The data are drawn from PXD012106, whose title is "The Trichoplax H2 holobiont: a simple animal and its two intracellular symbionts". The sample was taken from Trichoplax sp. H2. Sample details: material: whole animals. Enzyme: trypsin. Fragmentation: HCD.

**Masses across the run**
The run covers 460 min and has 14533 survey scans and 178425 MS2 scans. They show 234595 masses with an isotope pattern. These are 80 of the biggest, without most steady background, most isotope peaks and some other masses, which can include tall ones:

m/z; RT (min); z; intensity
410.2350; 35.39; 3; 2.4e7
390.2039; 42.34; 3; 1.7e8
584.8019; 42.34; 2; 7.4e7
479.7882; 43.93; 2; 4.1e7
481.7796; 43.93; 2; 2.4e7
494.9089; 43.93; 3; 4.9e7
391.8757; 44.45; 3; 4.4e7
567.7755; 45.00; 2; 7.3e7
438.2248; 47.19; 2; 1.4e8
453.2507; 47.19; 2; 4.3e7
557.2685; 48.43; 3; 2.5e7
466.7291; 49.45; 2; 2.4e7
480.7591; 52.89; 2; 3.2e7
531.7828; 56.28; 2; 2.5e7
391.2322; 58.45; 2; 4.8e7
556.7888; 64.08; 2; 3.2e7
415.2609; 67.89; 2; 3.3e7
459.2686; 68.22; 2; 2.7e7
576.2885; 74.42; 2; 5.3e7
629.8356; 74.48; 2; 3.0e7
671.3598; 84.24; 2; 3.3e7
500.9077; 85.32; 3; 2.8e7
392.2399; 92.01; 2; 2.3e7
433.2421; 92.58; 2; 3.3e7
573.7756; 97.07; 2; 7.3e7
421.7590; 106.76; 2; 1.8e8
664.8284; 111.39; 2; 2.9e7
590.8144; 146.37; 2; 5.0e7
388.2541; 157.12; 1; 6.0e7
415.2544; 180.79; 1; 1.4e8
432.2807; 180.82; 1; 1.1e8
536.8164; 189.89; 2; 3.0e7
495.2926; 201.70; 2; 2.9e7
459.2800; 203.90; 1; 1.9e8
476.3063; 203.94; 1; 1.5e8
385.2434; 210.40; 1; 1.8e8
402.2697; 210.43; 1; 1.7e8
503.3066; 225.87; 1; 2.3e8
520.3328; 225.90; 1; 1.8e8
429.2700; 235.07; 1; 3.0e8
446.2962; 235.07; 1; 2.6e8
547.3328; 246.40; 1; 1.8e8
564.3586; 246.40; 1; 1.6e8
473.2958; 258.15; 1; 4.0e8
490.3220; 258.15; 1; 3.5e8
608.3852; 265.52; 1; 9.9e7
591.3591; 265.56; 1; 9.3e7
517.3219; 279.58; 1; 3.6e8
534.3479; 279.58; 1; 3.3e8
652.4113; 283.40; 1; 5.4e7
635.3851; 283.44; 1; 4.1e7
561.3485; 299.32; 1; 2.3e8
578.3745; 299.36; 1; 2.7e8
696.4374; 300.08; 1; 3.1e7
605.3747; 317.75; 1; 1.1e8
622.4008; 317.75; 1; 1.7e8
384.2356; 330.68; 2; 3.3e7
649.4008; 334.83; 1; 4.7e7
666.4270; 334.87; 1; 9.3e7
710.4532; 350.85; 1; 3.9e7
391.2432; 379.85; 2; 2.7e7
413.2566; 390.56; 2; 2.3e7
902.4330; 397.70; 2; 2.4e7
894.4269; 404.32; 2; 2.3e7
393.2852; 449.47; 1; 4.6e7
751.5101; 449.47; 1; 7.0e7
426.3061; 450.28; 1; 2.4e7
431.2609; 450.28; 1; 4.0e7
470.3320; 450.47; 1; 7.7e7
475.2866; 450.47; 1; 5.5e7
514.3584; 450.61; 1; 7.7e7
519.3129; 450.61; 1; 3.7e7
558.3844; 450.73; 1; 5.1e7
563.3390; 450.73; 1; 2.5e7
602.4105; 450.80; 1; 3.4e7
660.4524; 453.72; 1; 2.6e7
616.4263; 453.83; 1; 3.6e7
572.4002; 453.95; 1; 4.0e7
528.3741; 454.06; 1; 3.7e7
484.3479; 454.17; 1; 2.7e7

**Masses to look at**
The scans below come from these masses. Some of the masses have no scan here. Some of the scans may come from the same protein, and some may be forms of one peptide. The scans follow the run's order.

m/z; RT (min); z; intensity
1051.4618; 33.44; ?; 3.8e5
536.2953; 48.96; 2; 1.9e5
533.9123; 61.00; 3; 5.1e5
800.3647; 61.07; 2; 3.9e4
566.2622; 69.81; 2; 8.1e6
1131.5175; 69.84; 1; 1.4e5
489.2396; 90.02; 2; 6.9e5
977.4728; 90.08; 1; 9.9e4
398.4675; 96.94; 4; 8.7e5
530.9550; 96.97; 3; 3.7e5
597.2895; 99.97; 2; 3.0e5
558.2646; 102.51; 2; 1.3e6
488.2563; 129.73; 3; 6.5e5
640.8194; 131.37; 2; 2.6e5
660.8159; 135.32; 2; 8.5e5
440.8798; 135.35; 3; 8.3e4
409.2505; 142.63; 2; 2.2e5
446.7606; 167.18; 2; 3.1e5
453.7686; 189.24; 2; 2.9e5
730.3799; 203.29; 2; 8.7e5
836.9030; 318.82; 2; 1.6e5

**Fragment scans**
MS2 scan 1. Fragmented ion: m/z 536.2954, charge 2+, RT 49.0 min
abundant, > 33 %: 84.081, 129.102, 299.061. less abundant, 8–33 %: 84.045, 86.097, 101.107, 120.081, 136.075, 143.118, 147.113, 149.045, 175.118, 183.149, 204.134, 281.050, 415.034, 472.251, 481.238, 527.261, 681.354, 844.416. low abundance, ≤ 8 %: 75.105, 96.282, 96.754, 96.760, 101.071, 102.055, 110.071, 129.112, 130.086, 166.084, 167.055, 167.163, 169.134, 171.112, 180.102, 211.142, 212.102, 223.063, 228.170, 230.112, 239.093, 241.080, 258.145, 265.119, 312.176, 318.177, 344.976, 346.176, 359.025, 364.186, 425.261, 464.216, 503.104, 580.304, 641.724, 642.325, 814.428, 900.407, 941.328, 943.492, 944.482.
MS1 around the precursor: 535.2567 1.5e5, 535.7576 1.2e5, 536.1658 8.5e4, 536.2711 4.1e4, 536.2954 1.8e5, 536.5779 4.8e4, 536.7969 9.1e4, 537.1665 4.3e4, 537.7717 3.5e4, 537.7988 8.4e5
First choice: KVYTVYNGK
Probability correct: 0.99
Ion assignments:
147.113 → y1
204.134 → y2
318.177 → y3
481.238 → y4
580.304 → y5
681.354 → y6
844.416 → y7
943.492 → y8
472.251 → y8^2+
228.170 → b2
129.102 → y1-H2O
130.086 → y1-NH3
464.216 → y4-NH3
211.142 → b2-NH3
101.107 → a1
346.176 → int. VYT-H2O
364.186 → int. VYT
84.081 → imm. K-NH3
136.075 → imm. Y

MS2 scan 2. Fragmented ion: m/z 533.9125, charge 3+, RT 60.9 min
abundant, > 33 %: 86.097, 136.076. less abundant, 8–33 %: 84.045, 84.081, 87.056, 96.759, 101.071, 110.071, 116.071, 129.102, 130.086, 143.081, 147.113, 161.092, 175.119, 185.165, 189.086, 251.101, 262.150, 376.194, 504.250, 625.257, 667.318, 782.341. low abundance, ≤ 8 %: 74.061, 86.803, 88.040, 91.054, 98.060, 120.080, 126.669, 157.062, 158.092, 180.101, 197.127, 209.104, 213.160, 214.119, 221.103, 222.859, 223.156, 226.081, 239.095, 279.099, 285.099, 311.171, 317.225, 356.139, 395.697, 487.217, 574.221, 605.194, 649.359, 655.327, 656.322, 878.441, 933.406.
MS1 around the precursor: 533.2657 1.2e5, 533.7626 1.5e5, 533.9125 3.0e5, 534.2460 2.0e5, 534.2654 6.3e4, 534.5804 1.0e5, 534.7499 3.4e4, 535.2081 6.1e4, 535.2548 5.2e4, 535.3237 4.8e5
First choice: VLM[Oxidation]HASYDYQNSR
Probability correct: 0.99
Ion assignments:
175.119 → y1
262.150 → y2
376.194 → y3
504.250 → y4
667.318 → y5
782.341 → y6
213.160 → b2
655.327 → b6
933.406 → b8
158.092 → y1-NH3
185.165 → a2
209.104 → int. HA
251.101 → int. SY
279.099 → int. YD
285.099 → int. M[Oxidation]H
356.139 → int. M[Oxidation]HA
84.045 → imm. Q-NH3
86.097 → imm. L/I
87.056 → imm. N
88.040 → imm. D
101.071 → imm. Q
110.071 → imm. H
136.076 → imm. Y

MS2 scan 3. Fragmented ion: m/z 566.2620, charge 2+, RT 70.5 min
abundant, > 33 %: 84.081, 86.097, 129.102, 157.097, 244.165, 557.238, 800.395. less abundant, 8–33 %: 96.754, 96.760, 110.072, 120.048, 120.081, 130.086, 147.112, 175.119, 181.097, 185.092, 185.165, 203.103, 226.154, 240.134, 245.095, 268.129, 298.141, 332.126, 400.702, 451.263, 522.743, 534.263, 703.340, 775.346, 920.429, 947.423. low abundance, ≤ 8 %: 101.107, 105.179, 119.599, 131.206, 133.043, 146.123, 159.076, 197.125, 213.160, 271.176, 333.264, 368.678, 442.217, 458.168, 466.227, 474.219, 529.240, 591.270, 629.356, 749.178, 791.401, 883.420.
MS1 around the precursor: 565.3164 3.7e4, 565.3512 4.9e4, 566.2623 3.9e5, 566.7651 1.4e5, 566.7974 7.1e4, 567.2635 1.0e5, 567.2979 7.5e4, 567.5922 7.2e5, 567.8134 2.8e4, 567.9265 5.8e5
First choice: SPM[Oxidation]PEAC[Carbamidomethyl]VPK
Probability correct: 0.99
Ion assignments:
147.112 → y1
244.165 → y2
703.340 → y6
800.395 → y7
400.702 → y7^2+
947.423 → y8
474.219 → y8^2+
522.743 → y9^2+
185.092 → b2
332.126 → b3
129.102 → y1-H2O
130.086 → y1-NH3
226.154 → y2-H2O
442.217 → y8-CH4SO^2+
268.129 → b3-CH4SO
157.097 → a2
534.263 → p-CH4SO^2+
298.141 → int. PEA
458.168 → int. PEAC[Carbamidomethyl]
557.238 → int. PEAC[Carbamidomethyl]V
84.081 → imm. K-NH3
101.107 → imm. K
133.043 → imm. C(cam)

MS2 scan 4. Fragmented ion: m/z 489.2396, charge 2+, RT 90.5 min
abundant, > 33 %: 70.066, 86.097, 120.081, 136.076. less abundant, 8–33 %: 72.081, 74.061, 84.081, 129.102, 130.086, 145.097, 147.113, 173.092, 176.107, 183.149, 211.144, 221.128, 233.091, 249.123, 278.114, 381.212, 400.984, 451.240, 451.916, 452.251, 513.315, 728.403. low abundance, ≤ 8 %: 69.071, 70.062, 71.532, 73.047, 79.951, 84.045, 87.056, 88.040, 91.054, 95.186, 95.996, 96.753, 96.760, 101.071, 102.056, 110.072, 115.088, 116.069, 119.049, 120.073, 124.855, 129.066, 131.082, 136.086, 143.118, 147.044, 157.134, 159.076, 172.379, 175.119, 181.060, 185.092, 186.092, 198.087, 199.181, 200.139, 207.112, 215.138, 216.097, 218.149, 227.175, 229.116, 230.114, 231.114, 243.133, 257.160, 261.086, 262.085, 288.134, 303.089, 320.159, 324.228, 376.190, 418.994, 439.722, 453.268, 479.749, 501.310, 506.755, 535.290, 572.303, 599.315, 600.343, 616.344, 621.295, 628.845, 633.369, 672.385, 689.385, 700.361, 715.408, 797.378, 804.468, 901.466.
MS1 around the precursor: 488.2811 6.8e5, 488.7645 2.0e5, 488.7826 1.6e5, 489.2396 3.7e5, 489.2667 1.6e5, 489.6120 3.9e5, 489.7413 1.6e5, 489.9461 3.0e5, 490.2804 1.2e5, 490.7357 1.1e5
First choice: YNTFAYAK
Probability correct: 0.99
Ion assignments:
147.113 → y1
218.149 → y2
381.212 → y3
452.251 → y4
599.315 → y5
700.361 → y6
278.114 → b2
129.102 → y1-H2O
130.086 → y1-NH3
200.139 → y2-H2O
797.378 → y7-NH3
261.086 → b2-NH3
320.159 → int. TFA
74.061 → imm. T
84.081 → imm. K-NH3
87.056 → imm. N
120.081 → imm. F
136.076 → imm. Y

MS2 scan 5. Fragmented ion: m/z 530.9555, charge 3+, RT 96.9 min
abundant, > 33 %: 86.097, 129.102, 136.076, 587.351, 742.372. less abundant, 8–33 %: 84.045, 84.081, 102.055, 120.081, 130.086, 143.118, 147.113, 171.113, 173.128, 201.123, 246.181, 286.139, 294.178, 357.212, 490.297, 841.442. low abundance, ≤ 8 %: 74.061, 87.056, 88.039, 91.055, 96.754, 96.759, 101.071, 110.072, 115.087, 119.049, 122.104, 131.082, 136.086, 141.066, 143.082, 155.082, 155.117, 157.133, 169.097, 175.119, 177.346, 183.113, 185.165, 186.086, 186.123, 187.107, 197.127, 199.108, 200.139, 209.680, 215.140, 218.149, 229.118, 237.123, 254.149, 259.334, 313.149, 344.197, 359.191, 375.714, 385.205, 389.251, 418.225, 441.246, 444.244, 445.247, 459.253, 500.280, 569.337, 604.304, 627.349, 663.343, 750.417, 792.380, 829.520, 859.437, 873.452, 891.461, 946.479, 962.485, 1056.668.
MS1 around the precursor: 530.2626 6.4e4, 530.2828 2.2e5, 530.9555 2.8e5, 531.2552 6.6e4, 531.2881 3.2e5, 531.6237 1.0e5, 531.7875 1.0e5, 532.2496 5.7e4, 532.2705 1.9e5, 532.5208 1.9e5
First choice: IRIDEDVYPTGGKK
Probability correct: 0.99
Ion assignments:
147.113 → y1
74.061 → y1^2+
389.251 → y4
490.297 → y5
587.351 → y6
294.178 → y6^2+
750.417 → y7
375.714 → y7^2+
627.349 → b5
742.372 → b6
841.442 → b7
129.102 → y1-H2O
130.086 → y1-NH3
569.337 → y6-H2O
171.113 → int. PT-CO
186.123 → int. GK
199.108 → int. PT
201.123 → int. ID-CO
229.118 → int. ID
313.149 → int. PTGG
441.246 → int. PTGGK
84.045 → imm. E-H2O
84.081 → imm. K-NH3
86.097 → imm. L/I
88.039 → imm. D
102.055 → imm. E
136.076 → imm. Y

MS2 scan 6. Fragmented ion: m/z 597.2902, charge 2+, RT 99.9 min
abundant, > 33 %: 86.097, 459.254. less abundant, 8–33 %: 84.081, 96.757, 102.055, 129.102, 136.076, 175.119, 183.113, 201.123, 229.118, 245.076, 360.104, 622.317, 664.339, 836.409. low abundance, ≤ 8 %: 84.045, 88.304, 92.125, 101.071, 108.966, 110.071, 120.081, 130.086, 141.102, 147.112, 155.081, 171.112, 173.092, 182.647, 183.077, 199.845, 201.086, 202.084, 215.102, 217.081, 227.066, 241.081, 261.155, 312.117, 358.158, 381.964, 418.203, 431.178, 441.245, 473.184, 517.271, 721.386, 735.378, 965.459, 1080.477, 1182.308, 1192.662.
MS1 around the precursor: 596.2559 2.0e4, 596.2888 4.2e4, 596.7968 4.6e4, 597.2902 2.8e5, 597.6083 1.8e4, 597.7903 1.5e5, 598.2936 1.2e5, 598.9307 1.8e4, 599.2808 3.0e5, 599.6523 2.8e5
First choice: IDEDVYPTGGK
Probability correct: 0.99
Ion assignments:
147.112 → y1
261.155 → y3
459.254 → y5
622.317 → y6
721.386 → y7
836.409 → y8
965.459 → y9
1080.477 → y10
229.118 → b2
358.158 → b3
473.184 → b4
129.102 → y1-H2O
130.086 → y1-NH3
441.245 → y5-H2O
201.123 → a2
215.102 → int. DV
217.081 → int. DE-CO
227.066 → int. DE-H2O
245.076 → int. DE
360.104 → int. DED
84.045 → imm. E-H2O
84.081 → imm. K-NH3
86.097 → imm. L/I
102.055 → imm. E
136.076 → imm. Y
Further peaks fit a co-eluting peptide: EAEEAFVNER, 2+, precursor 597.27. Ions: y1 175.119, b2 201.086, y3 418.203, y4 517.271, y5 664.339, y6 735.378

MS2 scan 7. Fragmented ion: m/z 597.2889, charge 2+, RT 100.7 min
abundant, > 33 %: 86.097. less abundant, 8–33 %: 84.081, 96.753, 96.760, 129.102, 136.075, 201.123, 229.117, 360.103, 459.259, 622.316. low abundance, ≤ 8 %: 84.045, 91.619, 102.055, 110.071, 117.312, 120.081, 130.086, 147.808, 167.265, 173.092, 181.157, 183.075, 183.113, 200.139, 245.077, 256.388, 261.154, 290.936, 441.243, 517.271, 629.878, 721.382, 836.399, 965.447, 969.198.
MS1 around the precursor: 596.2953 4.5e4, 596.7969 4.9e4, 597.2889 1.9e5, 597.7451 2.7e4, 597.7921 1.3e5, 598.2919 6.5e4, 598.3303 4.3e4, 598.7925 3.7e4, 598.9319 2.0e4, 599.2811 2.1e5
Same precursor as scan 6. Recurring here: that scan's b2, y3, y5, y6, y7, y8 and y9.
First choice: IDEDVYPTGGK
Probability correct: 0.99
Ion assignments:
261.154 → y3
459.259 → y5
622.316 → y6
721.382 → y7
836.399 → y8
965.447 → y9
229.117 → b2
129.102 → y1-H2O
130.086 → y1-NH3
441.243 → y5-H2O
201.123 → a2
245.077 → int. DE
360.103 → int. DED
84.045 → imm. E-H2O
84.081 → imm. K-NH3
86.097 → imm. L/I
102.055 → imm. E
136.075 → imm. Y

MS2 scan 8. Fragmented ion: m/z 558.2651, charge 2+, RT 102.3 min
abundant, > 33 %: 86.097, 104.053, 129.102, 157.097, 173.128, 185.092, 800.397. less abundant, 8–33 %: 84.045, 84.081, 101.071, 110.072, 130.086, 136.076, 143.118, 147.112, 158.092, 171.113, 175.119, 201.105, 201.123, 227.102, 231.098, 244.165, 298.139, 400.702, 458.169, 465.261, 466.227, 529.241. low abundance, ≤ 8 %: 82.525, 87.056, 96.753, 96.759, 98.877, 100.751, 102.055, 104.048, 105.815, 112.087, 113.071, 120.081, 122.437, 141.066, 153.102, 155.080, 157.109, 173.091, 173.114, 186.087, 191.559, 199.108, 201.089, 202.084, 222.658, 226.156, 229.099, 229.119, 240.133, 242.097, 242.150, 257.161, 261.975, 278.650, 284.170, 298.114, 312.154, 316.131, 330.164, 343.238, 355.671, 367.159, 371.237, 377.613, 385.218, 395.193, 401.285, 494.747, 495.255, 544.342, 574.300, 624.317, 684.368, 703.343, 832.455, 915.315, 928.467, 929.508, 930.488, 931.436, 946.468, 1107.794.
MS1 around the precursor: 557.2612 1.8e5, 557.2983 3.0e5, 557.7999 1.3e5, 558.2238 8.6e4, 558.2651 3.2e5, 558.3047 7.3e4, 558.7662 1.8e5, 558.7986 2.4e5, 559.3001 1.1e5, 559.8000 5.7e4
Compared with scan 3, the neutral mass is about 15.99 Da lighter. The peaks in common include scan 3's b2, y1, y2, y6, y7 and y7^2+. Moved by the same mass: scan 3's b3 to 316.131, y8 to 931.436.
First choice: SPMPEAC[Carbamidomethyl]VPK
Probability correct: 0.99
Ion assignments:
147.112 → y1
244.165 → y2
574.300 → y5
703.343 → y6
800.397 → y7
400.702 → y7^2+
931.436 → y8
185.092 → b2
316.131 → b3
129.102 → y1-H2O
130.086 → y1-NH3
226.156 → y2-H2O
157.097 → a2
298.139 → int. PEA
458.169 → int. PEAC[Carbamidomethyl]
84.045 → imm. E-H2O
84.081 → imm. K-NH3
102.055 → imm. E
104.053 → imm. M

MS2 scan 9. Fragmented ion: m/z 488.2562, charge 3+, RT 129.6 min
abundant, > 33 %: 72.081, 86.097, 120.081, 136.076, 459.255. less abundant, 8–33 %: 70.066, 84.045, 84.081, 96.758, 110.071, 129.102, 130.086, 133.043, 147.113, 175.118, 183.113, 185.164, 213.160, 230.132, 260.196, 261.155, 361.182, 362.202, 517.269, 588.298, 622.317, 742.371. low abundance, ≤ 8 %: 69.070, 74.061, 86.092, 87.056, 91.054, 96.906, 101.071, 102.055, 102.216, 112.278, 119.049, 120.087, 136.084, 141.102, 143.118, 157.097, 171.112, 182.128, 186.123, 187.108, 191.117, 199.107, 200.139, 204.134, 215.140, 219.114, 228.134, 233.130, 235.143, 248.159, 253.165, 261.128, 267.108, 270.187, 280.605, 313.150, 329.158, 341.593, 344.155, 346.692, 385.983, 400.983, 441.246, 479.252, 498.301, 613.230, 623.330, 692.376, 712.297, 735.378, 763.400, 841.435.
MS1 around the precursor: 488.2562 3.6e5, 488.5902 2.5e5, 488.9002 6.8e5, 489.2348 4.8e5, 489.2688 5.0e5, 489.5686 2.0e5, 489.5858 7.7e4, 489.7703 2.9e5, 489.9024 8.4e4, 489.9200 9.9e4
Compared with scan 5, the neutral mass is about 128.10 Da lighter. Recurring here: scan 5's b6, b7, y1 and y1^2+. Moved by the same mass, divided by the ion's charge: scan 5's y4 to 261.155 (y3 here), y5 to 362.202 (y4 here), y6 to 459.255 (y5 here), y6^2+ to 230.132 (y5^2+ here), y7 to 622.317 (y6 here).
First choice: IRIDEDVYPTGGK
Probability correct: 0.99
Ion assignments:
147.113 → y1
74.061 → y1^2+
204.134 → y2
261.155 → y3
362.202 → y4
459.255 → y5
230.132 → y5^2+
622.317 → y6
498.301 → b4
742.371 → b6
841.435 → b7
129.102 → y1-H2O
130.086 → y1-NH3
186.123 → y2-H2O
187.108 → y2-NH3
441.246 → y5-H2O
253.165 → b2-NH3
171.112 → int. PT-CO
199.107 → int. PT
313.150 → int. PTGG
70.066 → imm. P
72.081 → imm. V
84.045 → imm. E-H2O
84.081 → imm. K-NH3
86.097 → imm. L/I
102.055 → imm. E
136.076 → imm. Y

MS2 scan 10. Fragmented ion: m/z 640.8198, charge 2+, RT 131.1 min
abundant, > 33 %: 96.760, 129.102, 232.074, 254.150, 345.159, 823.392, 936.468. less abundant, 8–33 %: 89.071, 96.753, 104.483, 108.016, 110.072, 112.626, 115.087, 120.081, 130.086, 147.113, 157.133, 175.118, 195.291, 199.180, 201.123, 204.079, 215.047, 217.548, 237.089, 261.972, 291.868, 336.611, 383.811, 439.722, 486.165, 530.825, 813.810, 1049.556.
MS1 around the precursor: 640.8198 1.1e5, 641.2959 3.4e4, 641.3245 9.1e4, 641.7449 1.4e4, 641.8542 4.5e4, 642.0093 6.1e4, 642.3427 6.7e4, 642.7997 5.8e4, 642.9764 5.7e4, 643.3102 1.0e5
First choice: AC[Carbamidomethyl]LLSQC[Carbamidomethyl]TSLK
Probability correct: 0.90
Ion assignments:
147.113 → y1
823.392 → y7
936.468 → y8
1049.556 → y9
232.074 → b2
345.159 → b3
129.102 → y1-H2O
130.086 → y1-NH3
204.079 → a2
201.123 → int. LS

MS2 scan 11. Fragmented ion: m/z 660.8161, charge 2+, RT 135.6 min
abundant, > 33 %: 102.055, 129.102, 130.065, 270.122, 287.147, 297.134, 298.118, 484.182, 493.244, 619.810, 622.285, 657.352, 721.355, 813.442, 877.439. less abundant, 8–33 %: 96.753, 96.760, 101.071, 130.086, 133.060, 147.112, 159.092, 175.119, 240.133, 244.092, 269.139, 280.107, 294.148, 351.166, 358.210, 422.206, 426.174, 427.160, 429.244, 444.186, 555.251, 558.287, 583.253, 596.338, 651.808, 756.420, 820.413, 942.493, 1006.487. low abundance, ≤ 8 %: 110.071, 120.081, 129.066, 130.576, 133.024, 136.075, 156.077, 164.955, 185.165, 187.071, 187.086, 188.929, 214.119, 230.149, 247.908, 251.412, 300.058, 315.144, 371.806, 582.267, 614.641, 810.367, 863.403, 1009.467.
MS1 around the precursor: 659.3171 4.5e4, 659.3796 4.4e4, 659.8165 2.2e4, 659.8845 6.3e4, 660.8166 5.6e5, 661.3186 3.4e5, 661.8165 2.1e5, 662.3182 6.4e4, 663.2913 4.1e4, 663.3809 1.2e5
First choice: QWEGVVEAAGM[Oxidation]K
Probability correct: 0.99
Ion assignments:
147.112 → y1
294.148 → y2
351.166 → y3
422.206 → y4
493.244 → y5
622.285 → y6
721.355 → y7
820.413 → y8
877.439 → y9
1006.487 → y10
315.144 → b2
444.186 → b3
129.102 → y1-H2O
130.086 → y1-NH3
230.149 → y2-CH4SO
358.210 → y4-CH4SO
429.244 → y5-CH4SO
558.287 → y6-CH4SO
657.352 → y7-CH4SO
756.420 → y8-CH4SO
813.442 → y9-CH4SO
297.134 → b2-H2O
298.118 → b2-NH3
426.174 → b3-H2O
427.160 → b3-NH3
484.182 → b4-NH3
582.267 → b5-H2O
583.253 → b5-NH3
810.367 → b7-H2O
1009.467 → b10-H2O
101.071 → a1
287.147 → a2
651.808 → p-H2O^2+
129.066 → int. AG
187.071 → int. EG
102.055 → imm. E
159.092 → imm. W

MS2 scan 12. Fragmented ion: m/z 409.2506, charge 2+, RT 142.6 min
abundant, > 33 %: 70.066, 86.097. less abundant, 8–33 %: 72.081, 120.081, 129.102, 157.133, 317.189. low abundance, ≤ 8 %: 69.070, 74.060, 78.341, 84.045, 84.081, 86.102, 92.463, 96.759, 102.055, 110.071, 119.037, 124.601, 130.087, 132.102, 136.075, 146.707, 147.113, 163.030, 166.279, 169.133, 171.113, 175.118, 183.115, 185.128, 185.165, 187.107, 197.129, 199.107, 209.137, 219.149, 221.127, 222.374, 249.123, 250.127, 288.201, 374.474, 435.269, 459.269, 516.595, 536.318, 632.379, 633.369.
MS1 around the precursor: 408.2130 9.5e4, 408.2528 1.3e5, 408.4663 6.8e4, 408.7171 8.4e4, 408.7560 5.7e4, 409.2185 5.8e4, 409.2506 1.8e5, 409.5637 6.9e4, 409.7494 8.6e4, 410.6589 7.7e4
First choice: IAPTFLR
Probability correct: 0.95
Ion assignments:
175.118 → y1
288.201 → y2
435.269 → y3
536.318 → y4
633.369 → y5
317.189 → y5^2+
185.128 → b2
157.133 → a2
171.113 → int. PT-CO
199.107 → int. PT
221.127 → int. TF-CO
249.123 → int. TF
70.066 → imm. P
74.060 → imm. T
86.097 → imm. L/I
120.081 → imm. F

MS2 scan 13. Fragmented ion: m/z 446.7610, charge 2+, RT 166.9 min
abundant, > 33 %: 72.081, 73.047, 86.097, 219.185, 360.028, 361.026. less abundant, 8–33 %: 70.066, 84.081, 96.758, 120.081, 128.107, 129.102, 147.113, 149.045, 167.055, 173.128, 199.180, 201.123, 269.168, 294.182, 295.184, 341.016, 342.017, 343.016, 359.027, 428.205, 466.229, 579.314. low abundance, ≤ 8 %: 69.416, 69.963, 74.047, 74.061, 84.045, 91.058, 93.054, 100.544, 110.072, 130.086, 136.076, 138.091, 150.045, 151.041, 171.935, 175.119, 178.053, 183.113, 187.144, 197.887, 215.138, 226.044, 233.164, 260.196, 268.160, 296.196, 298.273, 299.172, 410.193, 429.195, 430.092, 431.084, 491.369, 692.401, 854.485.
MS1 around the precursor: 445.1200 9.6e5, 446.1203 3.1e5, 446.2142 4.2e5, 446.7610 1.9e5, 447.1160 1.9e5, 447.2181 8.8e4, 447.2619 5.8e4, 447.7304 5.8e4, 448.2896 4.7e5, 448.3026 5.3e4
First choice: VTIIGDFK
Probability correct: 0.99
Ion assignments:
147.113 → y1
294.182 → y2
466.229 → y4
579.314 → y5
692.401 → y6
201.123 → b2
129.102 → y1-H2O
130.086 → y1-NH3
183.113 → b2-H2O
296.196 → b3-H2O
173.128 → a2
72.081 → imm. V
74.061 → imm. T
84.081 → imm. K-NH3
86.097 → imm. L/I
120.081 → imm. F

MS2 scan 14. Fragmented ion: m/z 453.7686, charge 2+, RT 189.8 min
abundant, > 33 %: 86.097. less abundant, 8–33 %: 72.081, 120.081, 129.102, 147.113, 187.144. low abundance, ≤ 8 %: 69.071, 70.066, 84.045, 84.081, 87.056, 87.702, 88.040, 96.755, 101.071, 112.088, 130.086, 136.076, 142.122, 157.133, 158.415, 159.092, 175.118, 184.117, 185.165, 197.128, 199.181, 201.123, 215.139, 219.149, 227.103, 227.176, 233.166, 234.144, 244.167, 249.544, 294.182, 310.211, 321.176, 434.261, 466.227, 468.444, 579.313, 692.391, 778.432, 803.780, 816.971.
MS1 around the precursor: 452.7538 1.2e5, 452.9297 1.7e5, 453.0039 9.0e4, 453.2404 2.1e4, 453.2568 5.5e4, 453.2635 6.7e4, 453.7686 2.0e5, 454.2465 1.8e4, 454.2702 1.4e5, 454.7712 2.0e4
First choice: ITIIGDFK
Probability correct: 0.98
Ion assignments:
147.113 → y1
294.182 → y2
466.227 → y4
579.313 → y5
692.391 → y6
215.139 → b2
129.102 → y1-H2O
130.086 → y1-NH3
197.128 → b2-H2O
310.211 → b3-H2O
187.144 → a2
199.181 → int. II-CO
227.176 → int. II
84.081 → imm. K-NH3
86.097 → imm. L/I
88.040 → imm. D
120.081 → imm. F

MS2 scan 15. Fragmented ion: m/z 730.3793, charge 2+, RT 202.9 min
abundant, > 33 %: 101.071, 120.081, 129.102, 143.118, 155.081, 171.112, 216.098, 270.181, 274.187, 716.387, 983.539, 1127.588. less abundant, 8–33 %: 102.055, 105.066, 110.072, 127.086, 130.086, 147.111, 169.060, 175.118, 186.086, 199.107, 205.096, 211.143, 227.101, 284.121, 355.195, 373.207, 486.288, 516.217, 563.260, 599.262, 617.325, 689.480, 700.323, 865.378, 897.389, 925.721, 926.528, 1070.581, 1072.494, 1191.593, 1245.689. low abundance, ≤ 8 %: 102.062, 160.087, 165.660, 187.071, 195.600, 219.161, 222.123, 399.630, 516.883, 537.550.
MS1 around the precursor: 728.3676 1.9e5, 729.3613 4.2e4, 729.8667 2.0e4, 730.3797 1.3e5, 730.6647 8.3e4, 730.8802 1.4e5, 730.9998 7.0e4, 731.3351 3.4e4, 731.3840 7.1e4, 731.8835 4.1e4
First choice: unknown

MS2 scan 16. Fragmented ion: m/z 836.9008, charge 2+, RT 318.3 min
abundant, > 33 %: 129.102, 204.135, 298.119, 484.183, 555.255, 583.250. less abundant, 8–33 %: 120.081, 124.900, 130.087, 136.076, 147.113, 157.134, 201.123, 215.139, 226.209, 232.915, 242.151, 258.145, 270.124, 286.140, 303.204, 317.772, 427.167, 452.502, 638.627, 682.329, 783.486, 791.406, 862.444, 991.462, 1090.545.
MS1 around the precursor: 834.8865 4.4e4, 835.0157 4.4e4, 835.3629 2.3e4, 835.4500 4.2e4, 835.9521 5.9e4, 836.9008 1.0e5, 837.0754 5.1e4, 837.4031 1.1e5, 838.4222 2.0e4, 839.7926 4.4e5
First choice: [Gln->pyro-Glu]-QWEGVVEAAGM[Oxidation]NVVGK
Probability correct: 0.99
Ion assignments:
147.113 → y1
204.135 → y2
303.204 → y3
791.406 → y8
862.444 → y9
1090.545 → y11
298.119 → b2
427.167 → b3
484.183 → b4
583.250 → b5
682.329 → b6
129.102 → y1-H2O
130.087 → y1-NH3
270.124 → a2
555.255 → a5
286.140 → int. EGV

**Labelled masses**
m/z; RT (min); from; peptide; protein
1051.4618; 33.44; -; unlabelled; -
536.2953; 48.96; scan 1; KVYTVYNGK; Mammalian ependymin-related protein 1 (B3SE41)
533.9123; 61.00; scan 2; VLM[Oxidation]HASYDYQNSR; Mammalian ependymin-related protein 1 (B3SE41)
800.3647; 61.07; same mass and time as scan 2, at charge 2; VLM[Oxidation]HASYDYQNSR; Mammalian ependymin-related protein 1 (B3SE41)
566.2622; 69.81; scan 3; SPM[Oxidation]PEAC[Carbamidomethyl]VPK; Mammalian ependymin-related protein 1 (B3SE41)
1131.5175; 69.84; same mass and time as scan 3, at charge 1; SPM[Oxidation]PEAC[Carbamidomethyl]VPK; Mammalian ependymin-related protein 1 (B3SE41)
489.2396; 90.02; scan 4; YNTFAYAK; Mammalian ependymin-related protein 1 (B3SE41)
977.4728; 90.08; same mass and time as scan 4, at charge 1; YNTFAYAK; Mammalian ependymin-related protein 1 (B3SE41)
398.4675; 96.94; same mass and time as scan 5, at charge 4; IRIDEDVYPTGGKK; Mammalian ependymin-related protein 1 (B3SE41)
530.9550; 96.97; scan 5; IRIDEDVYPTGGKK; Mammalian ependymin-related protein 1 (B3SE41)
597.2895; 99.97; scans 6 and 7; IDEDVYPTGGK; Mammalian ependymin-related protein 1 (B3SE41)
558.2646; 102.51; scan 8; SPMPEAC[Carbamidomethyl]VPK; Mammalian ependymin-related protein 1 (B3SE41)
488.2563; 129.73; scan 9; IRIDEDVYPTGGK; Mammalian ependymin-related protein 1 (B3SE41)
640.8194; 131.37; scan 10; AC[Carbamidomethyl]LLSQC[Carbamidomethyl]TSLK; Selenoprotein O (B3RPL3)
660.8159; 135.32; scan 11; QWEGVVEAAGM[Oxidation]K; a variant or close relative of Mammalian ependymin-related protein 1 (B3SE41)
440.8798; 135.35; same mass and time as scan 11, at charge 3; QWEGVVEAAGM[Oxidation]K; a variant or close relative of Mammalian ependymin-related protein 1 (B3SE41)
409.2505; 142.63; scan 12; IAPTFLR; Selenoprotein O (B3RPL3)
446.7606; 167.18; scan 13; VTIIGDFK; a variant or close relative of Mammalian ependymin-related protein 1 (B3SE41)
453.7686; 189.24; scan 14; ITIIGDFK; Mammalian ependymin-related protein 1 (B3SE41)
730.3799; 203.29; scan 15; unlabelled; -
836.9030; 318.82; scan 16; [Gln->pyro-Glu]-QWEGVVEAAGM[Oxidation]NVVGK; Mammalian ependymin-related protein 1 (B3SE41)

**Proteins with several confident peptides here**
- Scans 1, 2, 3, 4, 5, 6, 7, 8, 9, 11, 13, 14 and 16: 11 peptides of Mammalian ependymin-related protein 1 (TRIADDRAFT_62544, B3SE41, Trichoplax adhaerens) or of its close relatives.
- Scans 10 and 12: 2 peptides of Selenoprotein O (TRIADDRAFT_21587, B3RPL3, Trichoplax adhaerens). These scans cover residues 199-205 and 434-444 of its 626 residues.